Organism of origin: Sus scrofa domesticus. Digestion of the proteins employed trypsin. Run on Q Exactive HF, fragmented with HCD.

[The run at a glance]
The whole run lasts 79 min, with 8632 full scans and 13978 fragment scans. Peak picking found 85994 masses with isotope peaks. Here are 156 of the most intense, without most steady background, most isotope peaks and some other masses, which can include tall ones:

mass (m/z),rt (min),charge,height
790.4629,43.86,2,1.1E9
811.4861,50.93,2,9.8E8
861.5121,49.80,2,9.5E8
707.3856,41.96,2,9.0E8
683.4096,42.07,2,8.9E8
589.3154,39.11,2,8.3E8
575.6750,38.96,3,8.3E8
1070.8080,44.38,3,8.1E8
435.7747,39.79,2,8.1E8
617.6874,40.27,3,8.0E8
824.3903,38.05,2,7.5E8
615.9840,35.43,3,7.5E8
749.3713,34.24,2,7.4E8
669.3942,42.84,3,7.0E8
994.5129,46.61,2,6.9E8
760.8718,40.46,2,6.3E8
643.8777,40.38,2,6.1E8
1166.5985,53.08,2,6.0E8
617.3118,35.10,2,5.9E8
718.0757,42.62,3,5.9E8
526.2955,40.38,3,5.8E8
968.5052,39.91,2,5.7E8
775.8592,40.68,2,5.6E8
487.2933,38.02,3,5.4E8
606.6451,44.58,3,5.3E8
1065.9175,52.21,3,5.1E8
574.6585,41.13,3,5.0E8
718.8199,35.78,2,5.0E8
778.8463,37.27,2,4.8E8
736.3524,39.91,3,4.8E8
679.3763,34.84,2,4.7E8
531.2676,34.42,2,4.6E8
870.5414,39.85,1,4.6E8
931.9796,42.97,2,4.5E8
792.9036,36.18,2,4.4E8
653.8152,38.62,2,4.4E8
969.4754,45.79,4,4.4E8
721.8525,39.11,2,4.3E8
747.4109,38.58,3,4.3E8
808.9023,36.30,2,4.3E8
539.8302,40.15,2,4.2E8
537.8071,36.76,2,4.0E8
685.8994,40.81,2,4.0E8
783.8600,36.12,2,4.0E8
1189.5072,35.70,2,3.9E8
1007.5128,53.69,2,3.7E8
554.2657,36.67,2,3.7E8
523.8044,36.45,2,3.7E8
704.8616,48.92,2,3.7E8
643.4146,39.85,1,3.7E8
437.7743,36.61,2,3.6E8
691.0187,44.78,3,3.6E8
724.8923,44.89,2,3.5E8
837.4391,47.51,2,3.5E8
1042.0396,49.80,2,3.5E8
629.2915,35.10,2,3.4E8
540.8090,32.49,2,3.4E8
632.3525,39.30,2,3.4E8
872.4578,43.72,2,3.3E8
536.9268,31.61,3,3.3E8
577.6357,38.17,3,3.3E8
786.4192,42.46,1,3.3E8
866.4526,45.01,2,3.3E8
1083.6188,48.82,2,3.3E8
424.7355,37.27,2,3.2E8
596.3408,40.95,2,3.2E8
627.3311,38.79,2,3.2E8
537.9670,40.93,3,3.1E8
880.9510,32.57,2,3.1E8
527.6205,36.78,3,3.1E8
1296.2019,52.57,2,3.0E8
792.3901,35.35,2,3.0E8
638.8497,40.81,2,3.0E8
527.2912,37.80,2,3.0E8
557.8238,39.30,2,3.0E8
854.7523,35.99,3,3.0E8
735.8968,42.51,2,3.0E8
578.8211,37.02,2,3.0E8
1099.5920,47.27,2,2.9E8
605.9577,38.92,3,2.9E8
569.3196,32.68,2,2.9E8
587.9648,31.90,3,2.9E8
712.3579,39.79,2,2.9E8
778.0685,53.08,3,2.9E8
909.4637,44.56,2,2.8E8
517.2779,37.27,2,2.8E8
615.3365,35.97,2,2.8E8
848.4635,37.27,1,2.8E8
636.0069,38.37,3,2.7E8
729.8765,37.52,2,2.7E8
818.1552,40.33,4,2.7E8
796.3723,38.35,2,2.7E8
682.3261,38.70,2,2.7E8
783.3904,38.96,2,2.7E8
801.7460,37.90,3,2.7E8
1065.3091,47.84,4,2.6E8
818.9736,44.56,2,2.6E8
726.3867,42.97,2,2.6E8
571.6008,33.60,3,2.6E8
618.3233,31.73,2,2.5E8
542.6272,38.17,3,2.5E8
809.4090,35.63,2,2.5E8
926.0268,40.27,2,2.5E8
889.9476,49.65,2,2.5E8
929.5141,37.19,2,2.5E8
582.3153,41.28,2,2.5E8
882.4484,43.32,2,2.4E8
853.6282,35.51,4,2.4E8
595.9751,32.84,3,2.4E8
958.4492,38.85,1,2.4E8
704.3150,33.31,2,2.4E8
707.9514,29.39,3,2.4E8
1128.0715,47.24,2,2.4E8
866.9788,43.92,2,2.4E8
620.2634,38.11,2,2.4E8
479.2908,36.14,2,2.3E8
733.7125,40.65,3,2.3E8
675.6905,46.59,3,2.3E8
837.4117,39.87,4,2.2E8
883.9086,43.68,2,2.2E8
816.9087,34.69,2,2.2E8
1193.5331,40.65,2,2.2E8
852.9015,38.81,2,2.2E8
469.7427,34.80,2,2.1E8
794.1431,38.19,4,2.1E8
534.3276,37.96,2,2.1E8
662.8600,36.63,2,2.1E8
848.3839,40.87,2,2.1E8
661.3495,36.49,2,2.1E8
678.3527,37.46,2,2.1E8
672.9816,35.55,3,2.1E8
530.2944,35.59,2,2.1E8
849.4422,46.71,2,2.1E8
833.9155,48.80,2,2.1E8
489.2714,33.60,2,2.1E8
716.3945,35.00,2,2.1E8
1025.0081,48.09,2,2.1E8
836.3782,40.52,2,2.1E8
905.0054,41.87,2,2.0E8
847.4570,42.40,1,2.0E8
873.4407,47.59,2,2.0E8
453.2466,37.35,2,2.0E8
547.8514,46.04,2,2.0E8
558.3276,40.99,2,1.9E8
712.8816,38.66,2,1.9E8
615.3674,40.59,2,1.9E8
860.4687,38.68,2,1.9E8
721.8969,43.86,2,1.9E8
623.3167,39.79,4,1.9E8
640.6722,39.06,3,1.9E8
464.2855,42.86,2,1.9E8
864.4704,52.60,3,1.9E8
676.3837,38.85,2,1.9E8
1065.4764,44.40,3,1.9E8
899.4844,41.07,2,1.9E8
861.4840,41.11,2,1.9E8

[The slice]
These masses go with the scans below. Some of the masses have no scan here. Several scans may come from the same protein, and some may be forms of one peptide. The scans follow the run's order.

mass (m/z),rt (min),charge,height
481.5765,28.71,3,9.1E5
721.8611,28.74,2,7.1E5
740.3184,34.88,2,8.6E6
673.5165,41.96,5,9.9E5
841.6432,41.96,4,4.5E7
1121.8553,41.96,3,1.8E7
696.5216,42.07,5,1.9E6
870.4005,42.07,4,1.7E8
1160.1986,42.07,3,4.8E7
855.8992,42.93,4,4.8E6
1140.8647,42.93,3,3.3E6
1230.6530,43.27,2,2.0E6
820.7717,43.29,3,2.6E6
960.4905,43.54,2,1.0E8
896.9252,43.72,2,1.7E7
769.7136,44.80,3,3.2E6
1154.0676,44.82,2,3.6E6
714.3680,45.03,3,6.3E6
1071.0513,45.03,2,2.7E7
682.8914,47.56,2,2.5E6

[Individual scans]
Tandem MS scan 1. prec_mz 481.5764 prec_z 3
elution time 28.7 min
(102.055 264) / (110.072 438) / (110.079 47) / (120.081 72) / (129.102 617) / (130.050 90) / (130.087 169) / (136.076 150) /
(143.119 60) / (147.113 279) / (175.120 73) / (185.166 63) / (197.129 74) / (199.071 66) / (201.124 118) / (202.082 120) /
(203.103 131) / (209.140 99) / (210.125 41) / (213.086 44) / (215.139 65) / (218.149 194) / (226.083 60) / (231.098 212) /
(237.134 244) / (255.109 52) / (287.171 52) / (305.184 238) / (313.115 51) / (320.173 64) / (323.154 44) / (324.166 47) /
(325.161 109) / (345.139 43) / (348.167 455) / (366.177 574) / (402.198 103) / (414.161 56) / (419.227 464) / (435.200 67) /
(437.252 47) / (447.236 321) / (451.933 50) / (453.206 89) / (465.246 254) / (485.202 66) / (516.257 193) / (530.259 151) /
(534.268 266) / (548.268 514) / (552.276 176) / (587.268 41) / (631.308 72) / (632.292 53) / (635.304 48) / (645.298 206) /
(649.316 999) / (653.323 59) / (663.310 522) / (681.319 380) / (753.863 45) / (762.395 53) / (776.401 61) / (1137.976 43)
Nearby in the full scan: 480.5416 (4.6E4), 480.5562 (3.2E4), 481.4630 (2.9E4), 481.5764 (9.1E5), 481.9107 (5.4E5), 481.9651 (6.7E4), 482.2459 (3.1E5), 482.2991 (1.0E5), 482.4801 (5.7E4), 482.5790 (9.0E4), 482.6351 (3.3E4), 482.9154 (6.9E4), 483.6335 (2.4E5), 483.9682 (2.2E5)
Fragment matches:
a1: 102.055
imm H: 110.072
y1-H2O: 129.102
y1-NH3: 130.087
y1: 147.113
internal-IT-H2O: 197.129
a2: 201.124
internal-NS: 202.082
internal-TE-CO: 203.103
internal-VH-CO: 209.140
internal-TE-H2O: 213.086
internal-IT: 215.139
y2: 218.149
internal-TE: 231.098
internal-VH: 237.134
y3-H2O: 287.171
y3: 305.184
internal-HVS: 324.166
y6++: 325.161
internal-TEN: 345.139
b3-H2O: 348.167
b3: 366.177
y4-NH3: 402.198
y4: 419.227
a4: 437.252
b4-H2O: 447.236
internal-HVSE: 453.206
b4: 465.246
y5-H2O: 530.259
b5-H2O: 534.268
y5: 548.268
b5: 552.276
y6-H2O: 631.308
y6-NH3: 632.292
y6: 649.316
a6: 653.323
b6-H2O: 663.310
b6: 681.319
y7: 762.395
b7-H2O: 776.401
Best candidate: EVHVSEITENSAK (prob. 99%)

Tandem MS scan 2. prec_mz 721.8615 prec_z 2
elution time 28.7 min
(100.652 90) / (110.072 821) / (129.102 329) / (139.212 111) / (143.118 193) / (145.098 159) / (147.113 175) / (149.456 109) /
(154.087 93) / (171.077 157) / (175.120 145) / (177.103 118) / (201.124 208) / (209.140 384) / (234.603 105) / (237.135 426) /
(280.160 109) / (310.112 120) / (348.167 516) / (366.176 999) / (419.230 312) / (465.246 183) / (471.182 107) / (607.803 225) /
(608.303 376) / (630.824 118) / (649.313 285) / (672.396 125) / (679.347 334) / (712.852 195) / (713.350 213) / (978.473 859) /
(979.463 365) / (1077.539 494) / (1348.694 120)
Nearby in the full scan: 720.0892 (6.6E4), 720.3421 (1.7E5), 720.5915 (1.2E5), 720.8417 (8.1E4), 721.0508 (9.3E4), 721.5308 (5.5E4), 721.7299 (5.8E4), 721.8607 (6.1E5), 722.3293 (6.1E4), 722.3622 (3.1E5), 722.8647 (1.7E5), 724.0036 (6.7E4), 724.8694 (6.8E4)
Same neutral mass as scan 1, in a different charge state and at about the same time. The peaks in common include scan 1's b3, b4, y1 and y6.
Fragment matches:
imm H: 110.072
y1-H2O: 129.102
y1: 147.113
a2: 201.124
internal-VH-CO: 209.140
internal-VH: 237.135
b3-H2O: 348.167
b3: 366.176
b4: 465.246
y11++: 607.803
y6: 649.313
parent-H2O++: 712.852
parent-NH3++: 713.350
y9: 978.473
y10: 1077.539
Best candidate: EVHVSEITENSAK (prob. 99%)

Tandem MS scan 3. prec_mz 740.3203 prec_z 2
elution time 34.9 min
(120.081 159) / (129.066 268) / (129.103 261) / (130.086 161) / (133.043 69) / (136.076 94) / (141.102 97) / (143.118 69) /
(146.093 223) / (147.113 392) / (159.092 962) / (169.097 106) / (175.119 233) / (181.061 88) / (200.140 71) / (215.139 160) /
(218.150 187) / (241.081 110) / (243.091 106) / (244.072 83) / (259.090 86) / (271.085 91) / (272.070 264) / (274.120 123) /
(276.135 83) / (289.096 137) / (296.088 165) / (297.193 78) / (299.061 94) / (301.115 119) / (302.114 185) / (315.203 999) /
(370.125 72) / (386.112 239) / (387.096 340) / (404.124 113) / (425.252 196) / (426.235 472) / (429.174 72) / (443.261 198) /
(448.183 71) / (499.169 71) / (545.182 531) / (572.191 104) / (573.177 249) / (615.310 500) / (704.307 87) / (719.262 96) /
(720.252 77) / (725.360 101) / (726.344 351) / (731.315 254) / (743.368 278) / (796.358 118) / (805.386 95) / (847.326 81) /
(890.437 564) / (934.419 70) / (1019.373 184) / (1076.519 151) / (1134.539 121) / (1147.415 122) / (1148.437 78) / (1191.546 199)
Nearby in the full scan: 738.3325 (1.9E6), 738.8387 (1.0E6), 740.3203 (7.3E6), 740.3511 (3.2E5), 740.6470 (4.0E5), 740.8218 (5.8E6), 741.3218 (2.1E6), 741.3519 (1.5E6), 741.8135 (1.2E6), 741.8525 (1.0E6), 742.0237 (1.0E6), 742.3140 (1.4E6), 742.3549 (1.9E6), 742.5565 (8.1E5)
Fragment matches:
imm F: 120.081
y1-H2O: 129.103
y1-NH3: 130.086
imm C(cam): 133.043
internal-PA-CO: 141.102
y1: 147.113
imm W: 159.092
internal-PA: 169.097
y2-H2O: 200.140
y2: 218.150
b2-H2O: 271.085
b2-NH3: 272.070
internal-DW-CO: 274.120
internal-FQ: 276.135
b2: 289.096
y3-H2O: 297.193
internal-QGD: 301.115
internal-DW: 302.114
y3: 315.203
b3-H2O: 386.112
b3-NH3: 387.096
b3: 404.124
y4-H2O: 425.252
y4-NH3: 426.235
internal-QGDQ: 429.174
y4: 443.261
internal-FQGD: 448.183
b4-H2O: 572.191
b4-NH3: 573.177
y6: 615.310
b5-H2O: 719.262
b5-NH3: 720.252
y7-H2O: 725.360
y7-NH3: 726.344
parent-H2O++: 731.315
y7: 743.368
b6-H2O: 847.326
y8: 890.437
b8-H2O: 1019.373
y9: 1076.519
y10: 1191.546
Best candidate: QC[+57.0215]DWFQGDQPAK (prob. 99%)

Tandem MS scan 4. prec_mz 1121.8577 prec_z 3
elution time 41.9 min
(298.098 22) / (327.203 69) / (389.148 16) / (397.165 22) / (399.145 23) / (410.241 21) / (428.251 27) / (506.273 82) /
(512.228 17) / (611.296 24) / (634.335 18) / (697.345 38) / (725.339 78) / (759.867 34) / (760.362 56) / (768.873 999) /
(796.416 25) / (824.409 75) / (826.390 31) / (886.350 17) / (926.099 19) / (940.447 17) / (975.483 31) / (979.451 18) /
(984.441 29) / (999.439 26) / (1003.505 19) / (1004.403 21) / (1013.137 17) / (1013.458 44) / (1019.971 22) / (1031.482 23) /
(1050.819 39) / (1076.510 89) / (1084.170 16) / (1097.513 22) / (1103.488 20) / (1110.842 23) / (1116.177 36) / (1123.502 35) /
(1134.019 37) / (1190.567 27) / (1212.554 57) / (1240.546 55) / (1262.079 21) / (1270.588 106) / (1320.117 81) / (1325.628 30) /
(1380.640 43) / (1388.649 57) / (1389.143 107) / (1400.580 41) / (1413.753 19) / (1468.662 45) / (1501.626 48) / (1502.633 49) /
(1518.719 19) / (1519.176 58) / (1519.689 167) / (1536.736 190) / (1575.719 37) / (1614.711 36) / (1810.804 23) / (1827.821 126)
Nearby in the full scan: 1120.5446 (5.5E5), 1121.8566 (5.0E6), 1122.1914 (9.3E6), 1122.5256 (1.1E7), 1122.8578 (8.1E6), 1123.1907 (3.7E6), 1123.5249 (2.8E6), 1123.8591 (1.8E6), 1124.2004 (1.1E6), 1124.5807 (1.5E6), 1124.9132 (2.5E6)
Fragment matches:
internal-C[+57.0215]H: 298.098
b3: 327.203
internal-C[+57.0215]LD: 389.148
internal-C[+57.0215]HV: 397.165
internal-TC[+57.0215]H: 399.145
b4-H2O: 410.241
b4: 428.251
y4: 506.273
internal-LTC[+57.0215]H: 512.228
a6: 697.345
b6: 725.339
y13-H2O++: 759.867
y13-NH3++: 760.362
y13++: 768.873
a7: 796.416
b7: 824.409
y14++: 826.390
y8-NH3: 975.483
b8: 984.441
y17++: 1019.971
y26+++: 1050.819
y18++: 1076.510
b9: 1097.513
parent-NH3+++: 1116.177
y19++: 1134.019
y20++: 1190.567
b10: 1212.554
y21-NH3++: 1262.079
y21++: 1270.588
y22++: 1320.117
b11: 1325.628
y23++: 1388.649
y23++ isotope: 1389.143
y24++: 1468.662
y13-H2O: 1518.719
y25++: 1519.176
y25++ isotope: 1519.689
y13: 1536.736
y26++: 1575.719
b15-NH3: 1810.804
b15: 1827.821
Best candidate: NVLTC[+57.0215]HVC[+57.0215]LDIC[+57.0215]NIDPSC[+57.0215]SLGSWRPSFR (prob. 90%)

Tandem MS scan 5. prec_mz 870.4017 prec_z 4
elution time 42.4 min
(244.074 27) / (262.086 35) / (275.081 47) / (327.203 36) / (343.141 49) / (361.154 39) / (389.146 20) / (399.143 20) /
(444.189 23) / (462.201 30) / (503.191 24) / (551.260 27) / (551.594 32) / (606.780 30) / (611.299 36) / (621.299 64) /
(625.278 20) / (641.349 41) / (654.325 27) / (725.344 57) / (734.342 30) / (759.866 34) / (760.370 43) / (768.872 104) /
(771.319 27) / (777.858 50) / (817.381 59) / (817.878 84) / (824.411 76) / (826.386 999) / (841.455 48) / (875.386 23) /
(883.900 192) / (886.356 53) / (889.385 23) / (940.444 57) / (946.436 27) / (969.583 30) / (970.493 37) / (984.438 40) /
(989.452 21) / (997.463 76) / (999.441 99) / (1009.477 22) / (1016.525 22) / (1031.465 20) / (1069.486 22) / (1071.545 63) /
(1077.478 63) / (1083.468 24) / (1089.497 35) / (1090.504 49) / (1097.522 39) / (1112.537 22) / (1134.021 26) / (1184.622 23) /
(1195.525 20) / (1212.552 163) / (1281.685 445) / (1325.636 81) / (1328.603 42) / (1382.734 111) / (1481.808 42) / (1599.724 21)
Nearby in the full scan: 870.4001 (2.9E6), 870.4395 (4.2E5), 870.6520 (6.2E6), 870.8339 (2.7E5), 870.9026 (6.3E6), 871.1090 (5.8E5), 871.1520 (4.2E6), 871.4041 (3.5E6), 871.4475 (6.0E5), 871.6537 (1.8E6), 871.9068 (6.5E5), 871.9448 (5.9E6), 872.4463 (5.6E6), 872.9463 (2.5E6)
Relative to scan 4, the neutral mass is about 115.03 Da heavier. Shared peaks include scan 4's b3, b6, b7, b8, b9, b10 and b11. Shifted by that mass, divided by the ion's charge: scan 4's y4 to 621.299 (y5 here), y13++ to 826.386 (y14++ here), y14++ to 883.900 (y15++ here), y17++ to 1077.478 (y18++ here), y18++ to 1134.021 (y19++ here).
Fragment matches:
internal-TC[+57.0215]-H2O: 244.074
internal-TC[+57.0215]: 262.086
internal-C[+57.0215]N: 275.081
b3: 327.203
internal-C[+57.0215]SL-H2O: 343.141
internal-C[+57.0215]SL: 361.154
internal-TC[+57.0215]H: 399.143
internal-DIC[+57.0215]N: 503.191
y14+++: 551.260
y14+++ isotope: 551.594
b10++: 606.780
y5: 621.299
y11++: 654.325
b6: 725.344
y12++: 734.342
y6-NH3: 760.370
y13++: 777.858
y14-H2O++: 817.381
y14-NH3++: 817.878
b7: 824.411
y14++: 826.386
y15-NH3++: 875.386
y15++: 883.900
y16++: 940.444
b8: 984.438
y17++: 997.463
y18++: 1077.478
y9-NH3: 1090.504
b9: 1097.522
y19++: 1134.021
b10-NH3: 1195.525
b10: 1212.552
b11: 1325.636
Best candidate: NVLTC[+57.0215]HVC[+57.0215]LDIC[+57.0215]NIDPSC[+57.0215]SLGSWRPSFRD (prob. 99%)

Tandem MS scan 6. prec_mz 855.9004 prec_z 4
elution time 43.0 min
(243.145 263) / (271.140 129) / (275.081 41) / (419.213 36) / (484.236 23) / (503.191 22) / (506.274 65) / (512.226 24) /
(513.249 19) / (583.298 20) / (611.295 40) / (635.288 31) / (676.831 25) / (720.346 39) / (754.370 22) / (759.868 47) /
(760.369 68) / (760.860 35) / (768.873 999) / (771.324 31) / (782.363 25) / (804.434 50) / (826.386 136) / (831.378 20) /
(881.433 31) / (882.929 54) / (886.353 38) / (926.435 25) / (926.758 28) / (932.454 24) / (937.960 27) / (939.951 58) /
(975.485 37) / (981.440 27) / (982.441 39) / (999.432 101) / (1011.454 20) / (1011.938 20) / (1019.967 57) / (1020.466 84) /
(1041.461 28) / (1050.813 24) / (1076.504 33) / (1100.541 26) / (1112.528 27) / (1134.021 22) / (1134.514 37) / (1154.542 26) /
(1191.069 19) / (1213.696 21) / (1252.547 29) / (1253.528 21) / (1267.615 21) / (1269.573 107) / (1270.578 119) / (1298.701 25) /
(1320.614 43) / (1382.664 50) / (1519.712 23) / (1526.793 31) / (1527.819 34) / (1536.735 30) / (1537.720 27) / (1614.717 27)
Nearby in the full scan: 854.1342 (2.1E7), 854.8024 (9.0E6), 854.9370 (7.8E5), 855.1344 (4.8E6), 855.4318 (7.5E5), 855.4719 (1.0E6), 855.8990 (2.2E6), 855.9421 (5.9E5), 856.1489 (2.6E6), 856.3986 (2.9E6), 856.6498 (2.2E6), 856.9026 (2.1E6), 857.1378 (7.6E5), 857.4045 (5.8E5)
Against scan 4, the neutral mass is about 57.02 Da heavier. Recurring here: that scan's y13, y13++, y14++, y17++, y18++, y19++, y21++ and y26+++. Moved by the same mass: that scan's b6 to 782.363, b7 to 881.433, b8 to 1041.461, b9 to 1154.542, b10 to 1269.573.
Fragment matches:
a2: 243.145
b2: 271.140
internal-C[+57.0215]N: 275.081
internal-DIC[+57.0215]N: 503.191
y4: 506.274
b8-H2O++: 512.226
b10++: 635.288
y11++: 676.831
y12++: 720.346
a6: 754.370
y13-H2O++: 759.868
y13-H2O++ isotope: 760.369
y13++: 768.873
b6: 782.363
y14++: 826.386
b7: 881.433
y15++: 882.929
y16++: 939.951
y8-NH3: 975.485
b16-H2O++: 982.441
y17-NH3++: 1011.454
y17++: 1019.967
y17++ isotope: 1020.466
b8: 1041.461
y26+++: 1050.813
y18++: 1076.504
y19++: 1134.021
y19++ isotope: 1134.514
b9: 1154.542
b10-NH3: 1252.547
b10: 1269.573
y21++: 1270.578
b11: 1382.664
y13-NH3: 1519.712
y13: 1536.735
b27-H2O++: 1614.717
Best candidate: [+57.0215]-NVLTC[+57.0215]HVC[+57.0215]LDIC[+57.0215]NIDPSC[+57.0215]SLGSWRPSFR (prob. 70%)

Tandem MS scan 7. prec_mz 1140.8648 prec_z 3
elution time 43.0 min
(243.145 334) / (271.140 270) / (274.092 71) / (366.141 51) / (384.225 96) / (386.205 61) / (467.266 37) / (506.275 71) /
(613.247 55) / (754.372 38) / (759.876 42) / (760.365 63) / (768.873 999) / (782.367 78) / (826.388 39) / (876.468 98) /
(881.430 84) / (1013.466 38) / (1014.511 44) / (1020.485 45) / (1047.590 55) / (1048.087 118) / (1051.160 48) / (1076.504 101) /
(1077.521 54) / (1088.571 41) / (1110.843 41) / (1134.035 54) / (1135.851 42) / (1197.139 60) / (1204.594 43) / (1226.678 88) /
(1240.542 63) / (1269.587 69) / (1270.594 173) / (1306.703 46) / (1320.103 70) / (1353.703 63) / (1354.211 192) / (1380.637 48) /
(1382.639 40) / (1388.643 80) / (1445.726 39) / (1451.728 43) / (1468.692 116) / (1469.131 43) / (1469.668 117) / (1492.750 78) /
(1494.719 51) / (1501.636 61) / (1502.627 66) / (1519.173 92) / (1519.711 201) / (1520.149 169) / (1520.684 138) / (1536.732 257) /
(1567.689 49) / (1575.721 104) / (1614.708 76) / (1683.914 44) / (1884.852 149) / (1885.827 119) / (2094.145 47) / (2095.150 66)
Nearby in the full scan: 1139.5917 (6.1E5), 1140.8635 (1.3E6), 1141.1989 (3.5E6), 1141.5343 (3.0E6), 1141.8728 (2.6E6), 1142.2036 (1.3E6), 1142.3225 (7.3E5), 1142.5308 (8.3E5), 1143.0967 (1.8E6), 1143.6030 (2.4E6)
Fragment matches:
a2: 243.145
b2: 271.140
b3: 384.225
b4-H2O: 467.266
y4: 506.275
a6: 754.372
y13-H2O++: 759.876
y13-NH3++: 760.365
y13++: 768.873
b6: 782.367
y14++: 826.388
b7: 881.430
y18++: 1076.504
y9-NH3: 1088.571
y19++: 1134.035
b10: 1269.587
y21++: 1270.594
y22++: 1320.103
b11: 1382.639
y23++: 1388.643
y25++: 1519.173
y13-NH3: 1519.711
y13: 1536.732
y26++: 1575.721
b27-H2O++: 1614.708
b15: 1884.852
Best candidate: [+57.0215]-NVLTC[+57.0215]HVC[+57.0215]LDIC[+57.0215]NIDPSC[+57.0215]SLGSWRPSFR (prob. 35%)

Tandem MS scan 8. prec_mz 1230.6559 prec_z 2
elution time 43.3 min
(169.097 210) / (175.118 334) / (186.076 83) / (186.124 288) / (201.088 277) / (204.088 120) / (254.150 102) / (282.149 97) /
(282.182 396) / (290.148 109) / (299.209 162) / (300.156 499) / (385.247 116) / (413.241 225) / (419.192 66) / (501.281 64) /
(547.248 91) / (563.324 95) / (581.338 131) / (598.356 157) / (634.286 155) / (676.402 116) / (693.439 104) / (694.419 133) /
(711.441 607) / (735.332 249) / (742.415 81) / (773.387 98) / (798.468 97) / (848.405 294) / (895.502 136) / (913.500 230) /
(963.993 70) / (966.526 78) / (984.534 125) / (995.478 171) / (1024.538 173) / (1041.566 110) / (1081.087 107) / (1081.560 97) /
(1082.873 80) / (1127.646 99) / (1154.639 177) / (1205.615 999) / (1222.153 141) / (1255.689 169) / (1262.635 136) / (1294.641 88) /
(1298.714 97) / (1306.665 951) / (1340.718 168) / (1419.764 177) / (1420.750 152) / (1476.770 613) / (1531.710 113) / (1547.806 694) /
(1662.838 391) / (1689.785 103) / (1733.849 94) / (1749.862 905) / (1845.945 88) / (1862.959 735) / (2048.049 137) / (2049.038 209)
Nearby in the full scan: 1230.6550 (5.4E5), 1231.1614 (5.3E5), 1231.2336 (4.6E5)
Fragment matches:
y1: 175.118
b2: 201.088
b3-H2O: 282.149
y2: 290.148
internal-LK[+57.0215]: 299.209
b3: 300.156
a4: 385.247
b4: 413.241
y3: 419.192
y4: 547.248
b5-NH3: 581.338
b5: 598.356
y5: 634.286
b6-H2O: 693.439
b6-NH3: 694.419
b6: 711.441
y6: 735.332
b7: 798.468
y7: 848.405
b8-H2O: 895.502
b8: 913.500
b9-H2O: 966.526
b9: 984.534
y8: 995.478
y18++: 1024.538
b10: 1041.566
y19++: 1081.087
b11: 1154.639
y10: 1205.615
parent-NH3++: 1222.153
b12: 1255.689
y11: 1306.665
y12: 1419.764
y13: 1476.770
y14: 1547.806
y15: 1662.838
y16: 1749.862
y17-NH3: 1845.945
y17: 1862.959
y18: 2048.049
y18 isotope: 2049.038
Best candidate: EAVLK[+57.0215]LSDAGITPLFLTSQEDR (prob. 90%)

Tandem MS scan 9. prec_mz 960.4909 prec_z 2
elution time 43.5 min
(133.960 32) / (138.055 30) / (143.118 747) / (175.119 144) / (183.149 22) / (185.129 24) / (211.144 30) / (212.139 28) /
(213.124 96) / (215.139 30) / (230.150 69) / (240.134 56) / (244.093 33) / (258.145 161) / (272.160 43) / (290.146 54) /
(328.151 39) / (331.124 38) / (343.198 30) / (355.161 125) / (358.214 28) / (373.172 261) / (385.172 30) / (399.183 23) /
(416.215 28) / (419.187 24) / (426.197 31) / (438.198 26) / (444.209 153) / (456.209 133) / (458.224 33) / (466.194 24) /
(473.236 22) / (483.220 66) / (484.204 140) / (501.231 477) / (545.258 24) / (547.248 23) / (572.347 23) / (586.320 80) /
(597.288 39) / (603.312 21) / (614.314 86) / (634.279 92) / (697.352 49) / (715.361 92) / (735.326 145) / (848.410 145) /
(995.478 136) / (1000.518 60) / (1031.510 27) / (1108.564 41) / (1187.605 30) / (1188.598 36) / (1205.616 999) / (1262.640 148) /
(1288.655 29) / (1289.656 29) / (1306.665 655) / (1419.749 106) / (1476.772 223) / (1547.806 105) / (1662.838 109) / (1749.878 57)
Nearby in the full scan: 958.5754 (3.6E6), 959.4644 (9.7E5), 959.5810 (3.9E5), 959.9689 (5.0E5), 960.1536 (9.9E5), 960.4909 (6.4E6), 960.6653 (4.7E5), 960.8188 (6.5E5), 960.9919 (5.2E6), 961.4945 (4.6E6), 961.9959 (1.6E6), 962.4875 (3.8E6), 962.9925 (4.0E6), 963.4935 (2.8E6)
Compared with scan 8, the neutral mass is about 540.33 Da lighter. Recurring here: scan 8's y8, y10, y11, y12, y13, y14, y15 and y16. Moved by the same mass: scan 8's b7 to 258.145 (b2 here), b8 to 373.172 (b3 here), b9 to 444.209 (b4 here), b10 to 501.231 (b5 here), b11 to 614.314 (b6 here).
Fragment matches:
a1: 143.118
y1: 175.119
internal-PL-CO: 183.149
internal-PL: 211.144
internal-IT: 215.139
a2: 230.150
b2-H2O: 240.134
internal-DAG: 244.093
b2: 258.145
internal-GIT: 272.160
y2: 290.146
internal-SDAG: 331.124
internal-AGIT: 343.198
b3-H2O: 355.161
internal-PLF: 358.214
b3: 373.172
a4: 416.215
y3: 419.187
b4-H2O: 426.197
b4: 444.209
a5: 473.236
b5-H2O: 483.220
b5: 501.231
y4: 547.248
internal-PLFLT: 572.347
a6: 586.320
y10++: 603.312
b6: 614.314
y5: 634.279
b7-H2O: 697.352
b7: 715.361
y6: 735.326
y7: 848.410
y8: 995.478
y9: 1108.564
y10-H2O: 1187.605
y10-NH3: 1188.598
y10: 1205.616
y11-H2O: 1288.655
y11-H2O isotope: 1289.656
y11: 1306.665
y12: 1419.749
y13: 1476.772
y14: 1547.806
y15: 1662.838
y16: 1749.878
Best candidate: [+57.0215]-LSDAGITPLFLTSQEDR (prob. 65%)

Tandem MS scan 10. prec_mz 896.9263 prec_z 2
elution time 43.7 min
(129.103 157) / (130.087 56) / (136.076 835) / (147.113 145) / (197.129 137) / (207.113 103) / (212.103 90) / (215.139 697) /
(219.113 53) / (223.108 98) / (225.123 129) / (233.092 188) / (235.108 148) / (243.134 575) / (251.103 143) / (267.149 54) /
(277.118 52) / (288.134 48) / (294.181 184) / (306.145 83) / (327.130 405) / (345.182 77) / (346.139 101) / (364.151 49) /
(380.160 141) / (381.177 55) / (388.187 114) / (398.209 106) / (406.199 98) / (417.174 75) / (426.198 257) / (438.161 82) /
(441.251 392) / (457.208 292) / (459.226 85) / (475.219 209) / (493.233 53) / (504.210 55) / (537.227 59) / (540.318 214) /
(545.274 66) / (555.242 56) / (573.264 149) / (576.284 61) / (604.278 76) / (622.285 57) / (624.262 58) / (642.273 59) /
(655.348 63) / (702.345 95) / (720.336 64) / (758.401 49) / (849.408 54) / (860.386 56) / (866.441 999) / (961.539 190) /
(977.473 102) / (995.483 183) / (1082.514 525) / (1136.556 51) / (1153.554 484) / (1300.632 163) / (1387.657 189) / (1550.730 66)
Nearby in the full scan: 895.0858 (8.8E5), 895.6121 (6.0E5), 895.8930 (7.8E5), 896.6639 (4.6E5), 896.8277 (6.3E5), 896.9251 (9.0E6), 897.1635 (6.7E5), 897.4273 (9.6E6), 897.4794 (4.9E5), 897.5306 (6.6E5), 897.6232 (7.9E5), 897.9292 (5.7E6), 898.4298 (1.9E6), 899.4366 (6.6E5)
Fragment matches:
y1-H2O: 129.103
y1-NH3: 130.087
imm Y: 136.076
y1: 147.113
internal-SF-CO: 207.113
internal-PN: 212.103
a2: 215.139
internal-FA: 219.113
internal-YS-CO: 223.108
b2-H2O: 225.123
internal-YS-H2O: 233.092
internal-SF: 235.108
b2: 243.134
internal-YS: 251.103
internal-SFA-H2O: 288.134
y2: 294.181
internal-SFA: 306.145
internal-PND: 327.130
b3-H2O: 388.187
b3: 406.199
internal-PNDV: 426.198
y3: 441.251
b4-H2O: 475.219
b4: 493.233
y4: 540.318
internal-PNDVF: 573.264
b5-H2O: 622.285
y5: 655.348
internal-PNDVFF: 720.336
y7-NH3: 849.408
y7: 866.441
y8-H2O: 977.473
y8: 995.483
y9: 1082.514
y10: 1153.554
y11: 1300.632
y12: 1387.657
y13: 1550.730
Best candidate: ELYSFASEPNDVFFK (prob. 99%)

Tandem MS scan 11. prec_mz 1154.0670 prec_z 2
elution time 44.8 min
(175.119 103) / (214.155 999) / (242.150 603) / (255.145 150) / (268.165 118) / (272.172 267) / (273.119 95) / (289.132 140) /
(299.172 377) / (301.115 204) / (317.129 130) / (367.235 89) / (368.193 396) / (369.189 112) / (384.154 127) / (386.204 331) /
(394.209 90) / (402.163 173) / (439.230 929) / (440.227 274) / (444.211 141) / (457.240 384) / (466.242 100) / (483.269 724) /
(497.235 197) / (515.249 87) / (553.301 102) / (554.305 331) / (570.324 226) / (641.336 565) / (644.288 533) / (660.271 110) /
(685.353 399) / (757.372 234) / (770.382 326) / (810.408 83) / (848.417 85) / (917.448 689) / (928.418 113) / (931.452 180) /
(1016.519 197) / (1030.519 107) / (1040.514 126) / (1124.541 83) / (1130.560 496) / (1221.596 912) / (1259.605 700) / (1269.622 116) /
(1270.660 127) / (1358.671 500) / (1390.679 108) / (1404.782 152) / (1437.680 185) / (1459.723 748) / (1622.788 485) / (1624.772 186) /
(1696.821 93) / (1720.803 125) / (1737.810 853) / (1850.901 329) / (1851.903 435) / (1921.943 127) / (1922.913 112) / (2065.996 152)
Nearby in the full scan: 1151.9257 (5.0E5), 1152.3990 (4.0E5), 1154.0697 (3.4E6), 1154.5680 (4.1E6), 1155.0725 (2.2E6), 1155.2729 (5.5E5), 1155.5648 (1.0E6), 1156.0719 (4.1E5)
Fragment matches:
y1: 175.119
a2: 214.155
b2: 242.150
y2-NH3: 255.145
y2: 272.172
b3: 299.172
b4-H2O: 368.193
y3-NH3: 369.189
b4: 386.204
b5-H2O: 439.230
internal-TVEN: 444.211
b5: 457.240
y4-NH3: 466.242
y4: 483.269
y5: 554.305
b6: 570.324
y6: 641.336
b7: 685.353
y7: 770.382
b8: 848.417
y8: 917.448
b9-H2O: 931.452
y9: 1016.519
b10-H2O: 1030.519
y10: 1130.560
y11: 1259.605
y12: 1358.671
b13: 1390.679
y13: 1459.723
y14: 1622.788
y15: 1737.810
y16: 1850.901
y16 isotope: 1851.903
y19: 2065.996
Best candidate: [+57.0215]-ALGSAIDYTVENVFESAPNPR (prob. 70%)

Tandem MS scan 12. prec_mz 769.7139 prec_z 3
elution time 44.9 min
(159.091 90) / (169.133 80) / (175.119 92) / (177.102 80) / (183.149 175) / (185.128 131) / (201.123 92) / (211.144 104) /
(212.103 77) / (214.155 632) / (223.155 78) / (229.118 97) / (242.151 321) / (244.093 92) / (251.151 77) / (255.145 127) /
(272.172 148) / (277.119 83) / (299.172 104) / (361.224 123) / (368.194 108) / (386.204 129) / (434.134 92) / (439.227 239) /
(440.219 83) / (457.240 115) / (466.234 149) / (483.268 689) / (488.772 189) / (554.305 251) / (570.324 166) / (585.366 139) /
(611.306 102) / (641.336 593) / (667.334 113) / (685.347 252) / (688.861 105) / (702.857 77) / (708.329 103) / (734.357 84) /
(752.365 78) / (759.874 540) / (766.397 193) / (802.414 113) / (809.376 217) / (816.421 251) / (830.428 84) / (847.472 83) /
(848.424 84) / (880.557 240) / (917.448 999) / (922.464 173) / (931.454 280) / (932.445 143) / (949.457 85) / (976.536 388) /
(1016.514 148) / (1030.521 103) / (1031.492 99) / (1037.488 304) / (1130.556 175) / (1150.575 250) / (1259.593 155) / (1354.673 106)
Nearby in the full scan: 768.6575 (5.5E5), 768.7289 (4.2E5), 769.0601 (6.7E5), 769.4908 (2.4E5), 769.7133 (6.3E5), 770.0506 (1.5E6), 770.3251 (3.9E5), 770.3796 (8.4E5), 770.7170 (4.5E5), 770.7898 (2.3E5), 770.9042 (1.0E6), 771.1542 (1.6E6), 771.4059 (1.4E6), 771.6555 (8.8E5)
Fragment matches:
y1: 175.119
internal-AI: 185.128
internal-TV: 201.123
internal-PN: 212.103
a2: 214.155
internal-ID: 229.118
b2: 242.151
internal-EN: 244.093
y2-NH3: 255.145
y2: 272.172
internal-FE: 277.119
b3: 299.172
b4-H2O: 368.194
b4: 386.204
b5-H2O: 439.227
b5: 457.240
y4: 483.268
y5: 554.305
b6: 570.324
y6: 641.336
b7-H2O: 667.334
b7: 685.347
y7-H2O: 752.365
b8: 848.424
y8: 917.448
b9-H2O: 931.454
b9: 949.457
y9: 1016.514
b10-H2O: 1030.521
y10: 1130.556
y11: 1259.593
Best candidate: [+57.0215]-ALGSAIDYTVENVFESAPNPR (prob. 65%)

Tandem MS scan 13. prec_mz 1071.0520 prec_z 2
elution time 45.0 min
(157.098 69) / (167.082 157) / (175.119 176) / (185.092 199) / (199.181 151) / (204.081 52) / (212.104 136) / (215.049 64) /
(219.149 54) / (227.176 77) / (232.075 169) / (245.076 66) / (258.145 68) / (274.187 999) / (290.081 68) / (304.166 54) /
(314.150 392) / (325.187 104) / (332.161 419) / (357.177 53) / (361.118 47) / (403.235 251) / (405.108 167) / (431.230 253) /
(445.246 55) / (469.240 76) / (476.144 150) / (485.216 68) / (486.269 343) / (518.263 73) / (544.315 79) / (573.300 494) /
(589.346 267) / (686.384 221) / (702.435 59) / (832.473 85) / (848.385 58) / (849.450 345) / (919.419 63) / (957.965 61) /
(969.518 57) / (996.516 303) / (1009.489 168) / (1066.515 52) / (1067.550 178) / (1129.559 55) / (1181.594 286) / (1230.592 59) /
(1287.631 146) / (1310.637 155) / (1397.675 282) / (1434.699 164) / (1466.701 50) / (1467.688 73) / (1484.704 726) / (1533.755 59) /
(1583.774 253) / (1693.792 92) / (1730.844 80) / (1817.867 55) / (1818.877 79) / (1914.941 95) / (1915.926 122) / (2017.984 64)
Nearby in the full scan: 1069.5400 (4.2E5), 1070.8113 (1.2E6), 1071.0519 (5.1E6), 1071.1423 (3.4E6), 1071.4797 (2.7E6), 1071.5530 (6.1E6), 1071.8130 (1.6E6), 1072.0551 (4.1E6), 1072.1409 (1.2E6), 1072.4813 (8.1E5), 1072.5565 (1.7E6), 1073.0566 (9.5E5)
Fragment matches:
internal-PS-CO: 157.098
internal-PS-H2O: 167.082
y1: 175.119
internal-PS: 185.092
a2: 199.181
b2: 227.176
y2: 274.187
internal-PSF-H2O: 314.150
internal-PSF: 332.161
internal-PSFV: 431.230
internal-LPSF: 445.246
y4-NH3: 469.240
y4: 486.269
internal-PSFVS: 518.263
y5: 573.300
y6: 686.384
y7: 849.450
y17++: 957.965
y8: 996.516
y9: 1067.550
y10: 1181.594
y11: 1310.637
y12: 1397.675
y13-H2O: 1466.701
y13-NH3: 1467.688
y13: 1484.704
y14: 1583.774
y15: 1730.844
y16: 1817.867
y16 isotope: 1818.877
y17: 1914.941
Best candidate: LLPSFVSSENAFYLSPDVR (prob. 99%)

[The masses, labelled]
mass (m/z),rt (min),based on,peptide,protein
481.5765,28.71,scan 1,EVHVSEITENSAK,COL6A3
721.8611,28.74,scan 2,EVHVSEITENSAK,COL6A3
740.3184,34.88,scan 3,QC[+57.0215]DWFQGDQPAK,COL6A3
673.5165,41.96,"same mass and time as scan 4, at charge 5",NVLTC[+57.0215]HVC[+57.0215]LDIC[+57.0215]NIDPSC[+57.0215]SLGSWRPSFR,COL6A3
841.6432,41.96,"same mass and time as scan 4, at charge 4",NVLTC[+57.0215]HVC[+57.0215]LDIC[+57.0215]NIDPSC[+57.0215]SLGSWRPSFR,COL6A3
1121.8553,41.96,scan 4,NVLTC[+57.0215]HVC[+57.0215]LDIC[+57.0215]NIDPSC[+57.0215]SLGSWRPSFR,COL6A3
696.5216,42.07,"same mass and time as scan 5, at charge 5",NVLTC[+57.0215]HVC[+57.0215]LDIC[+57.0215]NIDPSC[+57.0215]SLGSWRPSFRD,COL6A3
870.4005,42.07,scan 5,NVLTC[+57.0215]HVC[+57.0215]LDIC[+57.0215]NIDPSC[+57.0215]SLGSWRPSFRD,COL6A3
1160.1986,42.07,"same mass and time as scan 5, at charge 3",NVLTC[+57.0215]HVC[+57.0215]LDIC[+57.0215]NIDPSC[+57.0215]SLGSWRPSFRD,COL6A3
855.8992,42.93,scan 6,[+57.0215]-NVLTC[+57.0215]HVC[+57.0215]LDIC[+57.0215]NIDPSC[+57.0215]SLGSWRPSFR (uncertain),"COL6A3, if the peptide is right"
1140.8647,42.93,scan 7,[+57.0215]-NVLTC[+57.0215]HVC[+57.0215]LDIC[+57.0215]NIDPSC[+57.0215]SLGSWRPSFR (only a guess),"COL6A3, if the peptide is right"
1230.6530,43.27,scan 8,EAVLK[+57.0215]LSDAGITPLFLTSQEDR,COL6A3
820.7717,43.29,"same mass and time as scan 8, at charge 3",EAVLK[+57.0215]LSDAGITPLFLTSQEDR,COL6A3
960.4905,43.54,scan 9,[+57.0215]-LSDAGITPLFLTSQEDR (uncertain),"COL6A3, if the peptide is right"
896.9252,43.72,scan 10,ELYSFASEPNDVFFK,COL6A3
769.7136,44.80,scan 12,[+57.0215]-ALGSAIDYTVENVFESAPNPR (uncertain),"COL6A3, if the peptide is right"
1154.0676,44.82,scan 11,[+57.0215]-ALGSAIDYTVENVFESAPNPR (uncertain),"COL6A3, if the peptide is right"
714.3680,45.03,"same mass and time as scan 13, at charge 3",LLPSFVSSENAFYLSPDVR,COL6A3
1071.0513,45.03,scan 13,LLPSFVSSENAFYLSPDVR,COL6A3
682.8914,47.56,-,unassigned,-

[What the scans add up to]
- Scans 1, 2, 3, 4, 5, 8, 10 and 13: 7 peptides of Collagen alpha-3(VI) chain (COL6A3, A0A8D0XST9). These scans cover residues 2527-2548, 2579-2607, 2781-2795, 2814-2832, 2834-2845 and 3008-3020 of its 3191 residues. Scans 6, 7, 9, 11 and 12 may belong here too.